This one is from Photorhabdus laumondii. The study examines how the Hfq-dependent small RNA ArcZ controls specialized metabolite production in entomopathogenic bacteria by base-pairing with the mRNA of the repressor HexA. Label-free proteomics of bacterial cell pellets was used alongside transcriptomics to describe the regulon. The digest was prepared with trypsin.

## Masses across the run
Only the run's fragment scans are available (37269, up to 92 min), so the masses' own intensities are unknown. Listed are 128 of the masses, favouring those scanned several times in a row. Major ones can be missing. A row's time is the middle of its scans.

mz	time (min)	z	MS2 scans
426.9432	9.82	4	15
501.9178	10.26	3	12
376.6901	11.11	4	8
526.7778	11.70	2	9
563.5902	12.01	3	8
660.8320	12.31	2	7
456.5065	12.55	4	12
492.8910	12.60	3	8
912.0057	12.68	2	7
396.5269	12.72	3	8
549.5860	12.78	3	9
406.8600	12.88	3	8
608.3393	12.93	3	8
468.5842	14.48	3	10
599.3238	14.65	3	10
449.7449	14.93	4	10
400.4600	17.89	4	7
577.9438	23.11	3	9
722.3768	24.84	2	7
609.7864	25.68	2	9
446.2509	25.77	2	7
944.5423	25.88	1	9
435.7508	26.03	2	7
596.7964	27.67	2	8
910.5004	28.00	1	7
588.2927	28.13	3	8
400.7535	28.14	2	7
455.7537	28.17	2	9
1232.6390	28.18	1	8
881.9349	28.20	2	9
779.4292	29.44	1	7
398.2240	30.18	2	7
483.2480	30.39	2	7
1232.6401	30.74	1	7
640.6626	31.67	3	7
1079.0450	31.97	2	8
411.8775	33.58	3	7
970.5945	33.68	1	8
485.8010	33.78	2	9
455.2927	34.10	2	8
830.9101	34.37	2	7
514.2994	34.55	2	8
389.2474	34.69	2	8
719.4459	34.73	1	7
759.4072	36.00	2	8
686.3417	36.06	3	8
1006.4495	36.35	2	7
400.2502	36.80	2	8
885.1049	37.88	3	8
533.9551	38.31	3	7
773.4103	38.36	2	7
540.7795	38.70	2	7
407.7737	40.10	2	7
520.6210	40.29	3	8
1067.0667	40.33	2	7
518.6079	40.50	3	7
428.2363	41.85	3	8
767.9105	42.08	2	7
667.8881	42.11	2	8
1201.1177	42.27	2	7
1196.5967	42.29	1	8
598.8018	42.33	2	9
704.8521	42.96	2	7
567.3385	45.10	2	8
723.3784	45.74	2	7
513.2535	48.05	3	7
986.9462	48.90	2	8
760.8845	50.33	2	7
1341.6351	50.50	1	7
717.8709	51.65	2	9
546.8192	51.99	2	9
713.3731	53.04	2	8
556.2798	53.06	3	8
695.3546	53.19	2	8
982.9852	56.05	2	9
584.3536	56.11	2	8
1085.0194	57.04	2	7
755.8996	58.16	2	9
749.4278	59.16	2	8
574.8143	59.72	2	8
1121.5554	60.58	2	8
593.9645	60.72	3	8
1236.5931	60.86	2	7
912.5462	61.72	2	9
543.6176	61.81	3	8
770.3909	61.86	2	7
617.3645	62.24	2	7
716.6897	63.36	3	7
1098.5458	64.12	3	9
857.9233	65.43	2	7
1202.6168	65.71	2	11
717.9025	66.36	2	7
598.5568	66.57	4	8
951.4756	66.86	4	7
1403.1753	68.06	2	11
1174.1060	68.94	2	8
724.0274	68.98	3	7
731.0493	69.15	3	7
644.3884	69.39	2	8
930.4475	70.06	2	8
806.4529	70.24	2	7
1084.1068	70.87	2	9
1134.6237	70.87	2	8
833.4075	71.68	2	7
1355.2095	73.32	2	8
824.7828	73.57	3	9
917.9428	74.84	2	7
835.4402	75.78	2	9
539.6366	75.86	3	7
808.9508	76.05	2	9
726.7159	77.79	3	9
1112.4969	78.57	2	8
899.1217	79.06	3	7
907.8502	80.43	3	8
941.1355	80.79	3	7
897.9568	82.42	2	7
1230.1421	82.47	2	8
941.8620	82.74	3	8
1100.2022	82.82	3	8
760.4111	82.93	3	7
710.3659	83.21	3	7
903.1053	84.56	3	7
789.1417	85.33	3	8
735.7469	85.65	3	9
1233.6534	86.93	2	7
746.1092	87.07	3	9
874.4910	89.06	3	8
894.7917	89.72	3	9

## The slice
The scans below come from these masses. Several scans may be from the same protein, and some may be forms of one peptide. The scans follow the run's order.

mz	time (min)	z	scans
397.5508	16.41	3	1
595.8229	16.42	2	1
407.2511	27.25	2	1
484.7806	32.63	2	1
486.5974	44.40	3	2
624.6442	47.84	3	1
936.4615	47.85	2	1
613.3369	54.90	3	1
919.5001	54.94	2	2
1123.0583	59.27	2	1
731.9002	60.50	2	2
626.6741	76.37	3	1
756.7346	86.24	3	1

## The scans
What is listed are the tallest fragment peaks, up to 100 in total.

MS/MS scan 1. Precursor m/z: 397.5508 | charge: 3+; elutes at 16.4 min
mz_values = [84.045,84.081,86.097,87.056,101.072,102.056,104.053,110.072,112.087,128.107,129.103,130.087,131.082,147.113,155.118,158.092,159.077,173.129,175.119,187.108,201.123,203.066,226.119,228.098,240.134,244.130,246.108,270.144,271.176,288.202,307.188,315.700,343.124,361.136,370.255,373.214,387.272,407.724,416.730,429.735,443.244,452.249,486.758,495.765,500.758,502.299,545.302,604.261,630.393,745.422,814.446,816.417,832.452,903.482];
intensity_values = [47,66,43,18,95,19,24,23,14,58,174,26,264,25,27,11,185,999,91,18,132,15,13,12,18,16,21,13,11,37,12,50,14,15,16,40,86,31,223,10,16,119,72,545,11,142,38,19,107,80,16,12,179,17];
Best candidate: TVSASDKDVLR, 0.99
From: ATP-dependent Clp protease ATP-binding subunit ClpA (clpA, A0A6L9JI04)
Assigned peaks: 84.081 (immonium K-NH3), 86.097 (immonium L/I), 112.087 (immonium R-NH3), 131.082 (internal-SA-CO), 158.092 (y1-NH3), 159.077 (internal-SA), 173.129 (a2), 175.119 (y1), 187.108 (internal-VS), 201.123 (b2), 203.066 (internal-SD), 228.098 (internal-SAS-H2O), 244.130 (internal-DK), 246.108 (internal-SAS), 270.144 (b3-H2O), 271.176 (y2-NH3), 288.202 (y2), 307.188 (y5-NH3^2+), 315.700 (y5^2+), 361.136 (internal-SASD), 373.214 (y6^2+), 387.272 (y3), 407.724 (y7-H2O^2+), 416.730 (y7^2+), 443.244 (y8-H2O^2+), 452.249 (y8^2+), 486.758 (y9-H2O^2+), 495.765 (y9^2+), 502.299 (y4), 545.302 (y10^2+), 630.393 (y5), 745.422 (y6), 814.446 (y7-H2O), 832.452 (y7), 903.482 (y8)

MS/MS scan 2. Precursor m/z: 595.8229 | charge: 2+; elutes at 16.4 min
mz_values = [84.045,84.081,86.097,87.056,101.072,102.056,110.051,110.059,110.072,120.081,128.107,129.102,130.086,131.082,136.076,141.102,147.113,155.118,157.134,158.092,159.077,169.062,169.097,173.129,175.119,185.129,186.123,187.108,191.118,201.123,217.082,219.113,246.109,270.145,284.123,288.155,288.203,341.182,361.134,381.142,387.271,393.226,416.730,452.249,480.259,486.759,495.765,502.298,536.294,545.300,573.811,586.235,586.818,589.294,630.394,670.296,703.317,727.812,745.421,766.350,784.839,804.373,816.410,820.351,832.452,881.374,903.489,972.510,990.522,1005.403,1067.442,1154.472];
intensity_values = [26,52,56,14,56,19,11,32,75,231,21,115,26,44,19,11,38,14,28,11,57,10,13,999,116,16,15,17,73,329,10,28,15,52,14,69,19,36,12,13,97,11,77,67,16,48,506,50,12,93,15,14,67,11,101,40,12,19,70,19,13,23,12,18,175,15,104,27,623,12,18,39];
The same neutral mass as scan 1, in a different charge state and at about the same time. Recurring here: that scan's y5, y6, y7, y7^2+, y8, y8^2+, y9^2+ and y10^2+.
Best candidate: TVSASDKDVLR, 0.99
From: ATP-dependent Clp protease ATP-binding subunit ClpA (clpA, A0A6L9JI04)
Assigned peaks: 84.081 (immonium K-NH3), 86.097 (immonium L/I), 131.082 (internal-SA-CO), 158.092 (y1-NH3), 159.077 (internal-SA), 169.097 (internal-VS-H2O), 173.129 (a2), 175.119 (y1), 187.108 (internal-VS), 201.123 (b2), 246.109 (internal-SAS), 270.145 (b3-H2O), 288.155 (b3), 288.203 (y2), 341.182 (b4-H2O), 361.134 (internal-SASD), 387.271 (y3), 416.730 (y7^2+), 452.249 (y8^2+), 486.759 (y9-H2O^2+), 495.765 (y9^2+), 502.298 (y4), 536.294 (y10-H2O^2+), 545.300 (y10^2+), 586.818 (precursor-H2O^2+), 630.394 (y5), 745.421 (y6), 804.373 (b8), 832.452 (y7), 903.489 (y8), 972.510 (y9-H2O), 990.522 (y9)

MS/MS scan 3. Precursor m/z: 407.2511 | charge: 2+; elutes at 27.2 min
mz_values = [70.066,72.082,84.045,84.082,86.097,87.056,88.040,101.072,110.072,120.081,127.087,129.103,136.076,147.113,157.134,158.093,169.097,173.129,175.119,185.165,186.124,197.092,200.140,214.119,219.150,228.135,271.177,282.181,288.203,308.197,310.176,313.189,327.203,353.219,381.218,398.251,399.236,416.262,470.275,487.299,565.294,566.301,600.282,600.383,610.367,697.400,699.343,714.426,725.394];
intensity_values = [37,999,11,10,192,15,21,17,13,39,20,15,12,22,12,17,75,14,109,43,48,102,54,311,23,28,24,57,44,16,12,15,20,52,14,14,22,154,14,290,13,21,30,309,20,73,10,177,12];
Best candidate: VNLAQLR, 0.99
From: ATP-dependent Clp protease ATP-binding subunit ClpA (clpA, A0A6L9JI04)
Assigned peaks: 72.082 (immonium V), 84.045 (immonium Q-NH3), 86.097 (immonium L/I), 87.056 (immonium N), 101.072 (immonium Q), 158.093 (y1-NH3), 175.119 (y1), 186.124 (a2), 197.092 (b2-NH3), 200.140 (internal-NL-CO), 214.119 (b2), 228.135 (internal-NL), 271.177 (y2-NH3), 288.203 (y2), 310.176 (b3-NH3), 313.189 (internal-LAQ), 327.203 (b3), 381.218 (b4-NH3), 398.251 (y3-H2O), 399.236 (y3-NH3), 416.262 (y3), 470.275 (y4-NH3), 487.299 (y4), 600.383 (y5), 697.400 (y6-NH3), 714.426 (y6)

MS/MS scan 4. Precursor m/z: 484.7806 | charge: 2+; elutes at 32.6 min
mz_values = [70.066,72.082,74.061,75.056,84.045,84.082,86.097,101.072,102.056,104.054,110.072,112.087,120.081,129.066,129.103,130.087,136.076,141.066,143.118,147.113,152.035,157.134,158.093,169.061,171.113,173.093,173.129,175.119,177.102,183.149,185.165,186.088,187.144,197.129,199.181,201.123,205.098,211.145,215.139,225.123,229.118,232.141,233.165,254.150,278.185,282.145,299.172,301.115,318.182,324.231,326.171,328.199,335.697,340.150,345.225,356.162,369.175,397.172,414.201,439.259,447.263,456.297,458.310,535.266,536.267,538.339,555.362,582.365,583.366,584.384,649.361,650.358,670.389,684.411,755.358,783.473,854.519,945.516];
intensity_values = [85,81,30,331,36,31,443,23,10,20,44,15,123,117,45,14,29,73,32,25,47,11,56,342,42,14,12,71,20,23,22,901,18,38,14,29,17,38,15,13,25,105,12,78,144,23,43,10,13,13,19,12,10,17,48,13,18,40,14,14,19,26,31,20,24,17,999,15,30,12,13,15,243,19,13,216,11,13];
Best candidate: GQIDPLIGR, 0.99
From: ATP-dependent Clp protease ATP-binding subunit ClpA (clpA, A0A6L9JI04)
Assigned peaks: 70.066 (immonium P), 84.045 (immonium Q-NH3), 86.097 (immonium L/I), 101.072 (immonium Q), 112.087 (immonium R-NH3), 143.118 (internal-IG-CO), 158.093 (a2), 169.061 (b2-NH3), 171.113 (internal-IG), 175.119 (y1), 183.149 (internal-PL-CO), 186.088 (b2), 201.123 (internal-ID-CO), 211.145 (internal-PL), 229.118 (internal-ID), 232.141 (y2), 278.185 (y5^2+), 282.145 (b3-NH3), 299.172 (b3), 324.231 (internal-PLI), 326.171 (internal-IDP), 328.199 (y3-NH3), 335.697 (y6^2+), 345.225 (y3), 397.172 (b4-NH3), 414.201 (b4), 439.259 (internal-IDPL), 447.263 (y8-H2O^2+), 458.310 (y4), 538.339 (y5-NH3), 555.362 (y5), 670.389 (y6), 783.473 (y7)

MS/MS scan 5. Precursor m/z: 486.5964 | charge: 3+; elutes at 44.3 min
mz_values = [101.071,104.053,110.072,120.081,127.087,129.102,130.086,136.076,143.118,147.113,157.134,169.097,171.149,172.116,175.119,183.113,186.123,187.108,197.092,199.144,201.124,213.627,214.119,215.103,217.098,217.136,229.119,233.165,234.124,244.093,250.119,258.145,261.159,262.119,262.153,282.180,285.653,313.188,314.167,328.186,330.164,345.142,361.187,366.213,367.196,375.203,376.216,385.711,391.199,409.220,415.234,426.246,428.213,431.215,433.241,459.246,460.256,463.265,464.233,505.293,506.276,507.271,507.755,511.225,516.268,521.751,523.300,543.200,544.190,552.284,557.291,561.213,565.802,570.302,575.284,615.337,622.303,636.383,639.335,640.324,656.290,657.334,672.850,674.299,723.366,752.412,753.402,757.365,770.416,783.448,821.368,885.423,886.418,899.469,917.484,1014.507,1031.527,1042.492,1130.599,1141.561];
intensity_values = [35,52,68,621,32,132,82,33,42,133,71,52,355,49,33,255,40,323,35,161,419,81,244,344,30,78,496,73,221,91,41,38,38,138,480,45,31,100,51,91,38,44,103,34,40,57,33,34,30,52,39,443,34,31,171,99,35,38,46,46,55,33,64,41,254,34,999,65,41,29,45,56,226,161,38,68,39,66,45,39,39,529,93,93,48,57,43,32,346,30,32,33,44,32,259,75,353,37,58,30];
Best candidate: LDVVNFISHGTQK, 0.99
From: ATP-dependent Clp protease ATP-binding subunit ClpA (clpA, A0A6L9JI04)
Assigned peaks: 101.071 (immonium Q), 110.072 (immonium H), 120.081 (immonium F), 129.102 (y1-H2O), 130.086 (y1-NH3), 147.113 (y1), 171.149 (internal-VV-CO), 186.123 (internal-VN-CO), 187.108 (internal-DV-CO), 199.144 (internal-VV), 201.124 (a2), 214.119 (internal-VN), 215.103 (internal-DV), 229.119 (b2), 233.165 (internal-FI-CO), 234.124 (internal-NF-CO), 258.145 (y2-NH3), 261.159 (internal-FI), 262.119 (internal-NF), 285.653 (y5^2+), 313.188 (internal-VVN), 314.167 (internal-DVV), 328.186 (b3), 361.187 (internal-VNF), 375.203 (internal-NFI), 376.216 (y3), 385.711 (y7^2+), 415.234 (y4-H2O), 428.213 (internal-DVVN), 433.241 (y4), 459.246 (y8^2+), 460.256 (internal-VVNF), 507.755 (y9-NH3^2+), 516.268 (y9^2+), 552.284 (y5-H2O), 557.291 (y10-NH3^2+), 565.802 (y10^2+), 570.302 (y5), 615.337 (y11^2+), 657.334 (y6), 672.850 (y12^2+), 752.412 (y7-H2O), 770.416 (y7), 783.448 (b7-H2O), 899.469 (y8-H2O), 917.484 (y8), 1014.507 (y9-NH3), 1031.527 (y9), 1130.599 (y10)
Apparently also in the isolation window: NETSELFIPPGPR, charge 3, m/z 486.25; its peaks: 175.119 (y1), 244.093 (b2), 345.142 (b3), 426.246 (y4), 523.300 (y5), 561.213 (b5), 636.383 (y6), 674.299 (b6), 821.368 (b7)

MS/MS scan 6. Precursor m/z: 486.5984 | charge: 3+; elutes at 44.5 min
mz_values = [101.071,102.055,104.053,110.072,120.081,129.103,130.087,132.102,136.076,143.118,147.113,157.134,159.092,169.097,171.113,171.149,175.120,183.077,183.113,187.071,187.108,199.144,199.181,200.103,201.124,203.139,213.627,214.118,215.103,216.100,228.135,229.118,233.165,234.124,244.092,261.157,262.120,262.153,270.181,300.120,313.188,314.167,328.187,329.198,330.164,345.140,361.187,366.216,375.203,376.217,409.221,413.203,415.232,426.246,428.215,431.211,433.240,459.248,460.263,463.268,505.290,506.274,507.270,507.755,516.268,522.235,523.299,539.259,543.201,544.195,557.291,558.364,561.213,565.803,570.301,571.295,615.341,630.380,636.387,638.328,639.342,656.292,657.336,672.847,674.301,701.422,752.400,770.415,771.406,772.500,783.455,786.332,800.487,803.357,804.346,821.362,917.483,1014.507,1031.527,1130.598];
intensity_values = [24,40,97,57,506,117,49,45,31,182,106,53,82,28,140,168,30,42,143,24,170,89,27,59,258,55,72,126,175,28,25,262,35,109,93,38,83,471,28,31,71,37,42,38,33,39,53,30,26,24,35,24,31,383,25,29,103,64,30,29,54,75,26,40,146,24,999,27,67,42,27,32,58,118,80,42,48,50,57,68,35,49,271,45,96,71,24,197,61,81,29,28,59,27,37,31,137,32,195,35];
Same precursor as scan 5 and at about the same time. Shared peaks include that scan's y8, y8^2+, y9, y9^2+, y10, y10^2+, y11^2+ and y12^2+.
Best candidate: LDVVNFISHGTQK, 0.99
From: ATP-dependent Clp protease ATP-binding subunit ClpA (clpA, A0A6L9JI04)
Assigned peaks: 101.071 (immonium Q), 110.072 (immonium H), 120.081 (immonium F), 129.103 (y1-H2O), 130.087 (y1-NH3), 147.113 (y1), 171.149 (internal-VV-CO), 187.108 (internal-DV-CO), 199.144 (internal-VV), 201.124 (a2), 214.118 (internal-VN), 215.103 (internal-DV), 229.118 (b2), 233.165 (internal-FI-CO), 234.124 (internal-NF-CO), 261.157 (internal-FI), 262.120 (internal-NF), 313.188 (internal-VVN), 314.167 (internal-DVV), 328.187 (b3), 361.187 (internal-VNF), 375.203 (internal-NFI), 376.217 (y3), 415.232 (y4-H2O), 428.215 (internal-DVVN), 433.240 (y4), 459.248 (y8^2+), 460.263 (internal-VVNF), 507.270 (y9-H2O^2+), 507.755 (y9-NH3^2+), 516.268 (y9^2+), 557.291 (y10-NH3^2+), 565.803 (y10^2+), 570.301 (y5), 571.295 (y5 isotope), 615.341 (y11^2+), 657.336 (y6), 672.847 (y12^2+), 752.400 (y7-H2O), 770.415 (y7), 771.406 (y7 isotope), 917.483 (y8), 1014.507 (y9-NH3), 1031.527 (y9), 1130.598 (y10)
Apparently also in the isolation window: NETSELFIPPGPR, charge 3, m/z 486.25; its peaks: 175.120 (y1), 244.092 (b2), 329.198 (y3), 345.140 (b3), 426.246 (y4), 523.299 (y5), 561.213 (b5), 636.387 (y6), 674.301 (b6), 783.455 (y7), 821.362 (b7)

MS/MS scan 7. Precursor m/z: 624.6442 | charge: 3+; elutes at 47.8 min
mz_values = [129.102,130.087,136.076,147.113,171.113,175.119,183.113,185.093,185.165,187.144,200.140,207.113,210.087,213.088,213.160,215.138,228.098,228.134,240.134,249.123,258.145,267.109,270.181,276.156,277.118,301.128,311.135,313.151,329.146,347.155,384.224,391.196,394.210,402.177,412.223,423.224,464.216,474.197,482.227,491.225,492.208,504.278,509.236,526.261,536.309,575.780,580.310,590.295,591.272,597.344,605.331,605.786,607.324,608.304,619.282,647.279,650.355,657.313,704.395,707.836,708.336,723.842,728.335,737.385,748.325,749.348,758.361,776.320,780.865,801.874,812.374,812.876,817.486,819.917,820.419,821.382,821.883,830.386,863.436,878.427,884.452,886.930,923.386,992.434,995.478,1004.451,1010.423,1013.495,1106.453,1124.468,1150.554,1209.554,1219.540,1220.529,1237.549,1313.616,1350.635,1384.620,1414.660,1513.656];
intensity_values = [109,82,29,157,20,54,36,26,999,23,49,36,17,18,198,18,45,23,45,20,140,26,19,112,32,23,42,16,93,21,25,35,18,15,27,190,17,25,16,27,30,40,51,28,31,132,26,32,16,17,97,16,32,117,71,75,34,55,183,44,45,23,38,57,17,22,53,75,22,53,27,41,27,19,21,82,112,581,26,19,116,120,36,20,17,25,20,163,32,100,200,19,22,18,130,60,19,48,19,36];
Best candidate: VIGSTTYHEFSNIFEK, 0.99
From: ATP-dependent Clp protease ATP-binding subunit ClpA (clpA, A0A6L9JI04)
Assigned peaks: 129.102 (y1-H2O), 130.087 (y1-NH3), 136.076 (immonium Y), 147.113 (y1), 171.113 (internal-IG), 185.165 (a2), 200.140 (internal-NI-CO), 213.160 (b2), 228.134 (internal-NI), 249.123 (internal-EF-CO), 258.145 (y2-H2O), 267.109 (internal-HE), 270.181 (b3), 276.156 (y2), 277.118 (internal-EF), 301.128 (internal-YH), 347.155 (internal-GSTT), 402.177 (internal-TYH), 423.224 (y3), 536.309 (y4), 575.780 (y9^2+), 650.355 (y5), 657.313 (y10^2+), 707.836 (y11^2+), 708.336 (y11^2+ isotope), 737.385 (y6), 749.348 (y12-H2O^2+), 758.361 (y12^2+), 801.874 (y13^2+), 821.382 (y14-H2O^2+), 821.883 (y14-H2O^2+ isotope), 830.386 (y14^2+), 884.452 (y7), 886.930 (y15^2+), 995.478 (y8-H2O), 1013.495 (y8), 1150.554 (y9), 1313.616 (y10), 1414.660 (y11)

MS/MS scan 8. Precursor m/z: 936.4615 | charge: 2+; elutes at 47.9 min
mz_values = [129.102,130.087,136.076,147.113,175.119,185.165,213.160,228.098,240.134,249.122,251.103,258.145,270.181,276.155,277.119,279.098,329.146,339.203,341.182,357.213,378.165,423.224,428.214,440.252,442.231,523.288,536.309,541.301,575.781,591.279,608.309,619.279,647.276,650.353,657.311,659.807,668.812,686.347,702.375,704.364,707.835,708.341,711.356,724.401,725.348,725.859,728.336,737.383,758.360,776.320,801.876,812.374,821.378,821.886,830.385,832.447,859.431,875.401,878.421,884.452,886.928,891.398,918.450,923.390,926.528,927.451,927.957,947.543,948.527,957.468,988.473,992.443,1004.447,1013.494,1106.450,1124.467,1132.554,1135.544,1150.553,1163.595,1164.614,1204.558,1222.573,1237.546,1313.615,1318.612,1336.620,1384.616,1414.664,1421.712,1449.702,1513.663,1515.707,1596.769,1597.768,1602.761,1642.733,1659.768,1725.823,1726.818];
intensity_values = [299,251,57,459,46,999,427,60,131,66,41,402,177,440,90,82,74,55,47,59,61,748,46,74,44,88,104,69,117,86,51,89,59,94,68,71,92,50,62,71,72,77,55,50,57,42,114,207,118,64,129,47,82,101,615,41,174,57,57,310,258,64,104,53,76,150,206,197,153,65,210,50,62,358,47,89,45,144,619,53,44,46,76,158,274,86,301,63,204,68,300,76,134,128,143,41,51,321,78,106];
The same neutral mass as scan 7, at another charge and at about the same time. Recurring here: scan 7's y10, y10^2+, y11, y11^2+, y12^2+, y13^2+, y14^2+ and y15^2+.
Best candidate: VIGSTTYHEFSNIFEK, 0.99
From: ATP-dependent Clp protease ATP-binding subunit ClpA (clpA, A0A6L9JI04)
Assigned peaks: 129.102 (y1-H2O), 130.087 (y1-NH3), 136.076 (immonium Y), 147.113 (y1), 185.165 (a2), 213.160 (b2), 249.122 (internal-EF-CO), 258.145 (y2-H2O), 270.181 (b3), 276.155 (y2), 277.119 (internal-EF), 339.203 (b4-H2O), 357.213 (b4), 423.224 (y3), 440.252 (b5-H2O), 536.309 (y4), 541.301 (b6-H2O), 575.781 (y9^2+), 650.353 (y5), 657.311 (y10^2+), 659.807 (b12-H2O^2+), 668.812 (b12^2+), 704.364 (b7-H2O), 707.835 (y11^2+), 708.341 (y11^2+ isotope), 725.348 (b13^2+), 725.859 (b13^2+ isotope), 737.383 (y6), 758.360 (y12^2+), 801.876 (y13^2+), 821.378 (y14-H2O^2+), 821.886 (y14-H2O^2+ isotope), 830.385 (y14^2+), 859.431 (b8), 878.421 (y15-NH3^2+), 884.452 (y7), 886.928 (y15^2+), 927.451 (precursor-H2O^2+), 927.957 (precursor-NH3^2+), 988.473 (b9), 1013.494 (y8), 1135.544 (b10), 1150.553 (y9), 1204.558 (b11-H2O), 1222.573 (b11), 1313.615 (y10), 1318.612 (b12-H2O), 1336.620 (b12), 1414.664 (y11), 1421.712 (a13), 1449.702 (b13), 1515.707 (y12), 1596.769 (b14), 1597.768 (b14 isotope), 1642.733 (y14-NH3), 1659.768 (y14), 1725.823 (b15), 1726.818 (b15 isotope)

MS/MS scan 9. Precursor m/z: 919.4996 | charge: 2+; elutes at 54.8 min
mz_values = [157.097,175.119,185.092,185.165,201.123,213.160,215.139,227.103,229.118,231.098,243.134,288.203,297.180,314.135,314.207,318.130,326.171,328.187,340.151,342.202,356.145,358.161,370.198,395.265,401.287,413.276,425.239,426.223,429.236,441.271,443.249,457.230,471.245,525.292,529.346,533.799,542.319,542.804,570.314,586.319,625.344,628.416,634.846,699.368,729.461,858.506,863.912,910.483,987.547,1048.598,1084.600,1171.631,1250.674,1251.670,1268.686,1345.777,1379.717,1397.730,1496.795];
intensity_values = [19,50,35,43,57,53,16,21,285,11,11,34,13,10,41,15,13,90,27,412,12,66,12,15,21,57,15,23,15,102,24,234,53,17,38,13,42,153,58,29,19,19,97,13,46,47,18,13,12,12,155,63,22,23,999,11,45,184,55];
Best candidate: IDIVEPSPEETVQIIR, 0.99
From: ATP-dependent Clp protease ATP-binding subunit ClpA (clpA, A0A6L9JI04)
Assigned peaks: 157.097 (internal-PS-CO), 175.119 (y1), 185.092 (internal-PS), 185.165 (internal-IV-CO), 201.123 (a2), 213.160 (internal-IV), 227.103 (internal-EP), 229.118 (b2), 231.098 (internal-ET), 288.203 (y2), 314.135 (internal-EPS), 314.207 (a3), 326.171 (internal-VEP), 328.187 (internal-DIV), 342.202 (b3), 356.145 (internal-PEE), 401.287 (y3), 413.276 (a4), 441.271 (b4), 457.230 (internal-DIVE), 529.346 (y4), 533.799 (y9-H2O^2+), 542.319 (a5), 542.804 (y9^2+), 570.314 (b5), 586.319 (y10^2+), 628.416 (y5), 634.846 (y11^2+), 699.368 (y12^2+), 729.461 (y6), 858.506 (y7), 987.547 (y8), 1084.600 (y9), 1171.631 (y10), 1250.674 (y11-H2O), 1251.670 (y11-NH3), 1268.686 (y11), 1379.717 (y12-H2O), 1397.730 (y12), 1496.795 (y13)

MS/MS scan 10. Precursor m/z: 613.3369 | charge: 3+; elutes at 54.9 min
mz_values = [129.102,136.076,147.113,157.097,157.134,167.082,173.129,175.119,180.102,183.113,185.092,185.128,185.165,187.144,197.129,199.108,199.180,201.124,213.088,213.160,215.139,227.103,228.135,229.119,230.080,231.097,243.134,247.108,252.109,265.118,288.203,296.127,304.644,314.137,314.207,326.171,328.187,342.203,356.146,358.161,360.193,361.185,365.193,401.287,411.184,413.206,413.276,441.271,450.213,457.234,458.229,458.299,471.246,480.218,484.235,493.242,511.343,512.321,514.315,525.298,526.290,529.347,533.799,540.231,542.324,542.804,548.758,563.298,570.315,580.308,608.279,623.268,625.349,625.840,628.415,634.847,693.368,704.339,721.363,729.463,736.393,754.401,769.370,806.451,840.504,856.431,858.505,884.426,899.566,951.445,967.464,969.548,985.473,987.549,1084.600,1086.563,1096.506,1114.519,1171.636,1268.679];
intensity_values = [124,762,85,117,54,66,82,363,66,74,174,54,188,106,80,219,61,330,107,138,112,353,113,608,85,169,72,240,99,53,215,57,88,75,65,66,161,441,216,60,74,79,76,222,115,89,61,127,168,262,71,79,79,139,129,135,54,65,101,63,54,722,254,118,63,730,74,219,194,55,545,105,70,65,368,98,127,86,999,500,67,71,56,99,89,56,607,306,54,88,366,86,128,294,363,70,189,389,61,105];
The same neutral mass as scan 9, in a different charge state and at about the same time. Shared peaks include that scan's y6, y7, y8, y9, y9^2+, y10, y11 and y11^2+.
Best candidate: IDIVEPSPEETVQIIR, 0.99
From: ATP-dependent Clp protease ATP-binding subunit ClpA (clpA, A0A6L9JI04)
Assigned peaks: 157.097 (internal-PS-CO), 167.082 (internal-PS-H2O), 175.119 (y1), 185.092 (internal-PS), 185.165 (internal-IV-CO), 199.108 (internal-EP-CO), 201.124 (a2), 213.088 (internal-ET-H2O), 213.160 (internal-IV), 227.103 (internal-EP), 228.135 (internal-VQ), 229.119 (b2), 231.097 (internal-ET), 288.203 (y2), 296.127 (internal-EPS-H2O), 314.137 (internal-EPS), 314.207 (a3), 326.171 (internal-VEP), 328.187 (internal-DIV), 342.203 (b3), 356.146 (internal-PEE), 401.287 (y3), 411.184 (internal-EPSP), 413.206 (internal-VEPS), 413.276 (a4), 441.271 (b4), 457.234 (internal-DIVE), 458.229 (internal-ETVQ), 511.343 (y4-H2O), 512.321 (y4-NH3), 529.347 (y4), 533.799 (y9-H2O^2+), 540.231 (internal-PSPEE), 542.324 (a5), 542.804 (y9^2+), 570.315 (b5), 625.840 (y11-H2O^2+), 628.415 (y5), 634.847 (y11^2+), 729.463 (y6), 736.393 (b7-H2O), 754.401 (b7), 858.505 (y7), 987.549 (y8), 1084.600 (y9), 1171.636 (y10), 1268.679 (y11)

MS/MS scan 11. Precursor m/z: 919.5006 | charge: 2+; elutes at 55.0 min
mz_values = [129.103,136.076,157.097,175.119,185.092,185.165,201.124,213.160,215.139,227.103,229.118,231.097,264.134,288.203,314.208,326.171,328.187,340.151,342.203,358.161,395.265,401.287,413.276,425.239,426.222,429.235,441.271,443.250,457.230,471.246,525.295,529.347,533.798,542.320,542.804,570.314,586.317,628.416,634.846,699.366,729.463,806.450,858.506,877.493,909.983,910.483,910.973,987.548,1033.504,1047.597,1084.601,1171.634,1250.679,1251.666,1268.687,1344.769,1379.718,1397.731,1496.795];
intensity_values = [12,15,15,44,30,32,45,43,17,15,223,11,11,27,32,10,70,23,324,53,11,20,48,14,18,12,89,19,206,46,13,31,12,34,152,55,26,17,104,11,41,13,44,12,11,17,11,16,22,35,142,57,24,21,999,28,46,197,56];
Same precursor as scan 9 and at about the same time. The peaks in common include scan 9's y9^2+, y10, y10^2+, y11, y11^2+, y12, y12^2+ and y13.
Best candidate: IDIVEPSPEETVQIIR, 0.99
From: ATP-dependent Clp protease ATP-binding subunit ClpA (clpA, A0A6L9JI04)
Assigned peaks: 157.097 (internal-PS-CO), 175.119 (y1), 185.092 (internal-PS), 185.165 (internal-IV-CO), 201.124 (a2), 213.160 (internal-IV), 227.103 (internal-EP), 229.118 (b2), 231.097 (internal-ET), 288.203 (y2), 314.208 (a3), 326.171 (internal-VEP), 328.187 (internal-DIV), 342.203 (b3), 401.287 (y3), 413.276 (a4), 441.271 (b4), 457.230 (internal-DIVE), 529.347 (y4), 533.798 (y9-H2O^2+), 542.320 (a5), 542.804 (y9^2+), 570.314 (b5), 586.317 (y10^2+), 628.416 (y5), 634.846 (y11^2+), 699.366 (y12^2+), 729.463 (y6), 858.506 (y7), 987.548 (y8), 1084.601 (y9), 1171.634 (y10), 1250.679 (y11-H2O), 1251.666 (y11-NH3), 1268.687 (y11), 1379.718 (y12-H2O), 1397.731 (y12), 1496.795 (y13)
Apparently also in the isolation window: QYSNPSIGLAGYIVAQR, charge 2, m/z 918.99; its peaks: 806.450 (y7), 877.493 (y8), 1047.597 (y10), 1344.769 (y13)

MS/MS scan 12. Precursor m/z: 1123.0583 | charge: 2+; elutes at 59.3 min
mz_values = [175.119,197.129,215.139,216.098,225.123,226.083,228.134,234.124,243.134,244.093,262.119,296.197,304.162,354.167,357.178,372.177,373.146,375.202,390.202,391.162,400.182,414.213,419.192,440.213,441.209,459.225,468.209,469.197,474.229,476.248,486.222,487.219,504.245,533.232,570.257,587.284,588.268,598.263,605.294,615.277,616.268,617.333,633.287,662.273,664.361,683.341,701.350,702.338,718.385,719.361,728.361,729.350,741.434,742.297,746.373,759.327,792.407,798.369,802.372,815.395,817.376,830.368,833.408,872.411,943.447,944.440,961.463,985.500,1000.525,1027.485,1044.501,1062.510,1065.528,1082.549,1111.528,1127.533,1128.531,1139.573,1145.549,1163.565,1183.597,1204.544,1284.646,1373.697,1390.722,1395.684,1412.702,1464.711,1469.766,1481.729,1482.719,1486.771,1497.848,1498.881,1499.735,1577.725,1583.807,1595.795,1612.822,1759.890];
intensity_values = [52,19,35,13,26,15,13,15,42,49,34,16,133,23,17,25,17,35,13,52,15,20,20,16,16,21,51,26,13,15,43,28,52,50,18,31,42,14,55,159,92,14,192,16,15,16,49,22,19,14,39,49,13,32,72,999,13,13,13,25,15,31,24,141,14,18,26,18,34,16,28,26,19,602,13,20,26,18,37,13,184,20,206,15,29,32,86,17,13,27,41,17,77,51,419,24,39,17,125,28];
Best candidate: ELENFISQTTPLLPENDER, 0.99
From: ATP-dependent Clp protease ATP-binding subunit ClpA (clpA, A0A6L9JI04)
Assigned peaks: 175.119 (y1), 215.139 (a2), 216.098 (internal-SQ), 225.123 (b2-H2O), 226.083 (internal-EN-H2O), 234.124 (internal-NF-CO), 243.134 (b2), 244.093 (internal-EN), 262.119 (internal-NF), 304.162 (y2), 354.167 (b3-H2O), 357.178 (internal-LEN), 372.177 (b3), 373.146 (internal-ENF-H2O), 375.202 (internal-NFI), 391.162 (internal-ENF), 419.192 (y3), 468.209 (b4-H2O), 469.197 (b4-NH3), 476.248 (internal-FISQ), 486.222 (b4), 487.219 (b4 isotope), 504.245 (internal-LENF), 533.232 (y4), 605.294 (a5), 615.277 (b5-H2O), 616.268 (b5-NH3), 633.287 (b5), 662.273 (y5), 664.361 (internal-PLLPEN), 718.385 (a6), 728.361 (b6-H2O), 729.350 (b6-NH3), 742.297 (y6-NH3), 746.373 (b6), 759.327 (y6), 815.395 (b7-H2O), 833.408 (b7), 872.411 (y7), 943.447 (b8-H2O), 944.440 (b8-NH3), 961.463 (b8), 985.500 (y8), 1044.501 (b9-H2O), 1062.510 (b9), 1065.528 (y9-NH3), 1082.549 (y9), 1145.549 (b10-H2O), 1163.565 (b10), 1183.597 (y10), 1284.646 (y11), 1373.697 (b12), 1395.684 (y12-NH3), 1412.702 (y12), 1469.766 (b13-NH3), 1481.729 (y13-H2O), 1482.719 (y13-NH3), 1486.771 (b13), 1499.735 (y13), 1595.795 (y14-NH3), 1612.822 (y14), 1759.890 (y15)

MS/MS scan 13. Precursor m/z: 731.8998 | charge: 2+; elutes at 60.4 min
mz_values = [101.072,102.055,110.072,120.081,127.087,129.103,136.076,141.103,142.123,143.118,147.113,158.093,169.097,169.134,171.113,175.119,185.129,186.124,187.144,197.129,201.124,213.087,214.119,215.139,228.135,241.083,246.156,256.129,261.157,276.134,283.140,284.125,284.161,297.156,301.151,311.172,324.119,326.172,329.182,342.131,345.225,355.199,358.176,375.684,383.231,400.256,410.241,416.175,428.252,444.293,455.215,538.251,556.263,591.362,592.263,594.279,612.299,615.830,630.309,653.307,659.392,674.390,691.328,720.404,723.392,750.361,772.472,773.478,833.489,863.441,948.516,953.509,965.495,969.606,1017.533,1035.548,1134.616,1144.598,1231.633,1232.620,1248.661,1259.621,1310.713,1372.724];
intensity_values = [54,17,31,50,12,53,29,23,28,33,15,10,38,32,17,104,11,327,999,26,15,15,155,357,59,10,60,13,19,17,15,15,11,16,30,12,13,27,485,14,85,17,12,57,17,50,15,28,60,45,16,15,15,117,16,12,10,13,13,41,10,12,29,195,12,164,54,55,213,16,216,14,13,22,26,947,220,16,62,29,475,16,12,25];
Best candidate: TINVSDIEFVVAR, 0.99
From: ATP-dependent Clp protease ATP-binding subunit ClpA (clpA, A0A6L9JI04)
Assigned peaks: 102.055 (immonium E), 120.081 (immonium F), 143.118 (internal-VA-CO), 158.093 (y1-NH3), 171.113 (internal-VA), 175.119 (y1), 186.124 (internal-NV-CO), 187.144 (a2), 197.129 (b2-H2O), 214.119 (internal-NV), 215.139 (b2), 228.135 (internal-IN), 246.156 (y2), 283.140 (internal-NVS-H2O), 301.151 (internal-NVS), 311.172 (b3-H2O), 329.182 (b3), 345.225 (y3), 400.256 (a4), 410.241 (b4-H2O), 416.175 (internal-NVSD), 428.252 (b4), 444.293 (y4), 591.362 (y5), 612.299 (b6-H2O), 615.830 (y11-H2O^2+), 630.309 (b6), 720.404 (y6), 723.392 (precursor-NH3^2+), 833.489 (y7), 948.516 (y8), 1017.533 (y9-H2O), 1035.548 (y9), 1134.616 (y10), 1231.633 (y11-NH3), 1232.620 (y11-NH3 isotope), 1248.661 (y11)

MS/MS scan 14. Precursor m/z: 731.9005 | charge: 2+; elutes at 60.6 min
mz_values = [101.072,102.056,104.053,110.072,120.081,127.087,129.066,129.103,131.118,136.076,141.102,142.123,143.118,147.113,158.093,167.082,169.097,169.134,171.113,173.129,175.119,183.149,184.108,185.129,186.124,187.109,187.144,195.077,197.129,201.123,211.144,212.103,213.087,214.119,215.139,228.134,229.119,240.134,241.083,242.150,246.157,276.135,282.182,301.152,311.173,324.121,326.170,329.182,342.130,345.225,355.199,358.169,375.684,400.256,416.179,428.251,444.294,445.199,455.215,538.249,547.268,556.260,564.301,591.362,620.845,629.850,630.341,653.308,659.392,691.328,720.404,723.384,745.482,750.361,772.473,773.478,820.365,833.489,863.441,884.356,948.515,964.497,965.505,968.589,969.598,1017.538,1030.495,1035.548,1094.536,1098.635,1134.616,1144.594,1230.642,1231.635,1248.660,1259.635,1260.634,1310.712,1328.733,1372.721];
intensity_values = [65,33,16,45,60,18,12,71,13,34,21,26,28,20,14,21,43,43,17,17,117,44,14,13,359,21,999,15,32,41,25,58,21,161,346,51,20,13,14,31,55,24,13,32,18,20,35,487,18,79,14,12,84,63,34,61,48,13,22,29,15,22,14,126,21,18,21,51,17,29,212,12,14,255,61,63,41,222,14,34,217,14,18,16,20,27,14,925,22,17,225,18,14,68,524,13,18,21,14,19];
Same precursor as scan 13 and at about the same time. Shared peaks include scan 13's y4, y5, y6, y7, y8, y9, y10 and y11.
Best candidate: TINVSDIEFVVAR, 0.99
From: ATP-dependent Clp protease ATP-binding subunit ClpA (clpA, A0A6L9JI04)
Assigned peaks: 102.056 (immonium E), 120.081 (immonium F), 143.118 (internal-VA-CO), 158.093 (y1-NH3), 169.097 (internal-VS-H2O), 171.113 (internal-VA), 175.119 (y1), 186.124 (internal-NV-CO), 187.109 (internal-VS), 187.144 (a2), 197.129 (b2-H2O), 201.123 (internal-DI-CO), 214.119 (internal-NV), 215.139 (b2), 228.134 (internal-IN), 229.119 (internal-DI), 246.157 (y2), 301.152 (internal-NVS), 311.173 (b3-H2O), 329.182 (b3), 345.225 (y3), 400.256 (a4), 416.179 (internal-NVSD), 428.251 (b4), 444.294 (y4), 445.199 (internal-SDIE), 591.362 (y5), 720.404 (y6), 723.384 (precursor-NH3^2+), 833.489 (y7), 948.515 (y8), 1017.538 (y9-H2O), 1035.548 (y9), 1134.616 (y10), 1230.642 (y11-H2O), 1231.635 (y11-NH3), 1248.660 (y11)

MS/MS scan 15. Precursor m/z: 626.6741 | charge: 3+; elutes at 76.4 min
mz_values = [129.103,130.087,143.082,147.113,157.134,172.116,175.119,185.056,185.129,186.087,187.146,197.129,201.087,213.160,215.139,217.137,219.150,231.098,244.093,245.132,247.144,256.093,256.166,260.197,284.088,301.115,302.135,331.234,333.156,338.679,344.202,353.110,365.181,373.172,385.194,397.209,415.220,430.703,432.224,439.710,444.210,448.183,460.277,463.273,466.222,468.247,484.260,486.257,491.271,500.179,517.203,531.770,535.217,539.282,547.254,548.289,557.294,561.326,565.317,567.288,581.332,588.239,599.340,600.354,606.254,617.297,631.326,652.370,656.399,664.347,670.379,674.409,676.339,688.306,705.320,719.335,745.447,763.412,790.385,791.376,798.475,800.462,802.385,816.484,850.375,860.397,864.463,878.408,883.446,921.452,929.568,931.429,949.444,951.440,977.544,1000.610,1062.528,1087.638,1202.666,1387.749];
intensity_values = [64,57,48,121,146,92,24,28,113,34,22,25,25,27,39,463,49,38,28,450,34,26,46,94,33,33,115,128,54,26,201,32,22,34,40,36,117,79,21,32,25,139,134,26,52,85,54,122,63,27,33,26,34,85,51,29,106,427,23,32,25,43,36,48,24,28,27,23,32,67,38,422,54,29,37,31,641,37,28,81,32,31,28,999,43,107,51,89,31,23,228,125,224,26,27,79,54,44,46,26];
Best candidate: MLVFGQDSAIAALTEAIK, 0.99
From: ATP-dependent Clp protease ATP-binding subunit ClpA (clpA, A0A6L9JI04)
Assigned peaks: 129.103 (y1-H2O), 130.087 (y1-NH3), 143.082 (internal-AA), 147.113 (y1), 157.134 (internal-AI-CO), 185.129 (internal-AI), 186.087 (internal-GQ), 187.146 (internal-LT-CO), 197.129 (internal-LT-H2O), 201.087 (internal-EA), 213.160 (internal-LV), 215.139 (internal-LT), 217.137 (a2), 219.150 (internal-VF-CO), 231.098 (internal-TE), 244.093 (internal-QD), 245.132 (b2), 247.144 (internal-VF), 256.166 (internal-AIA), 260.197 (y2), 301.115 (internal-GQD), 302.135 (internal-TEA), 331.234 (y3), 333.156 (internal-FGQ), 344.202 (b3), 415.220 (internal-ALTE), 432.224 (internal-VFGQ), 448.183 (internal-FGQD), 460.277 (y4), 463.273 (a4), 491.271 (b4), 548.289 (b5), 561.326 (y5), 656.399 (y6-H2O), 674.409 (y6), 745.447 (y7), 791.376 (b7), 798.475 (y8-H2O), 816.484 (y8), 860.397 (b8-H2O), 878.408 (b8), 921.452 (a9), 929.568 (y9), 931.429 (b9-H2O), 949.444 (b9), 1000.610 (y10), 1062.528 (b10), 1087.638 (y11), 1202.666 (y12), 1387.749 (y14)

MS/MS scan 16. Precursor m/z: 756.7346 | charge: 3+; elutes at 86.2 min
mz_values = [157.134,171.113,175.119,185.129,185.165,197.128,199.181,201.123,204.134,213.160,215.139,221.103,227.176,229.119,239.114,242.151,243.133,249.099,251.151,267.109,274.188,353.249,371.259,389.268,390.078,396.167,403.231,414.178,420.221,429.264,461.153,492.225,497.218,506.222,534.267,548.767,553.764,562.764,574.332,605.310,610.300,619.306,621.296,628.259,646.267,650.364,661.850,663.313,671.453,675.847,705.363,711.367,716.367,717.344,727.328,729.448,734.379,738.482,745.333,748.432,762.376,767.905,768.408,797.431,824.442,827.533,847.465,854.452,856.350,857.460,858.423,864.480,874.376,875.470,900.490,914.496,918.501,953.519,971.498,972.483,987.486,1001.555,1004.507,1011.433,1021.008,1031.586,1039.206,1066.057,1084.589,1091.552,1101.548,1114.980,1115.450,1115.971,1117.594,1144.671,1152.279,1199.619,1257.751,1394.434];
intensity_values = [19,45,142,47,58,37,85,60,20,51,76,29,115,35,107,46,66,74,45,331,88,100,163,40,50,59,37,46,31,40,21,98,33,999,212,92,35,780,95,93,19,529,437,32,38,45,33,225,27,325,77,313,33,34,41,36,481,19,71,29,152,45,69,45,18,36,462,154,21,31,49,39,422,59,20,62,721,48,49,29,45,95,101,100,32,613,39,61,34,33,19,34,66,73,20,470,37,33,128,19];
Best candidate: HEFMTVEHLLLALLSNSSAR, 0.99
From: ATP-dependent Clp protease ATP-binding subunit ClpA (clpA, A0A6L9JI04)
Assigned peaks: 157.134 (internal-LA-CO), 175.119 (y1), 185.129 (internal-LA), 199.181 (internal-LL-CO), 201.123 (internal-TV), 227.176 (internal-LL), 229.119 (internal-VE), 239.114 (a2), 249.099 (b2-H2O), 251.151 (internal-HL), 267.109 (b2), 396.167 (b3-H2O), 414.178 (b3), 420.221 (y4), 497.218 (b8-H2O^2+), 506.222 (b8^2+), 534.267 (y5), 553.764 (b9-H2O^2+), 562.764 (b9^2+), 610.300 (b10-H2O^2+), 619.306 (b10^2+), 621.296 (y6), 628.259 (b5-H2O), 646.267 (b5), 675.847 (b11^2+), 711.367 (b12^2+), 716.367 (y7-H2O), 717.344 (a6), 727.328 (b6-H2O), 734.379 (y7), 745.333 (b6), 767.905 (b13^2+), 768.408 (b13^2+ isotope), 824.442 (b14^2+), 847.465 (y8), 874.376 (b7), 900.490 (y9-H2O), 918.501 (y9), 1011.433 (b8), 1031.586 (y10), 1066.057 (y19^2+), 1144.671 (y11), 1257.751 (y12)

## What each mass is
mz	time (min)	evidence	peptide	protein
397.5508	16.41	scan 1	TVSASDKDVLR	clpA
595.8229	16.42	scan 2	TVSASDKDVLR	clpA
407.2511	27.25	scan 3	VNLAQLR	clpA
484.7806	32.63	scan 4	GQIDPLIGR	clpA
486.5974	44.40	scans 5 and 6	LDVVNFISHGTQK	clpA
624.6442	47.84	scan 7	VIGSTTYHEFSNIFEK	clpA
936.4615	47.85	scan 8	VIGSTTYHEFSNIFEK	clpA
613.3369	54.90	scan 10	IDIVEPSPEETVQIIR	clpA
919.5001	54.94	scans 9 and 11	IDIVEPSPEETVQIIR	clpA
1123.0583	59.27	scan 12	ELENFISQTTPLLPENDER	clpA
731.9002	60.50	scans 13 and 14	TINVSDIEFVVAR	clpA
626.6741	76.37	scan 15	MLVFGQDSAIAALTEAIK	clpA
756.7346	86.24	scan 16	HEFMTVEHLLLALLSNSSAR	clpA

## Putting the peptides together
- Scans 1, 2, 3, 4, 5, 6, 7, 8, 9, 10, 11, 12, 13, 14, 15 and 16: 10 peptides of ATP-dependent Clp protease ATP-binding subunit ClpA (clpA, A0A6L9JI04). These scans cover residues 22-41, 49-55, 57-75, 131-143, 182-190, 317-332, 343-358, 419-431, 439-449 and 457-474 of its 758 residues.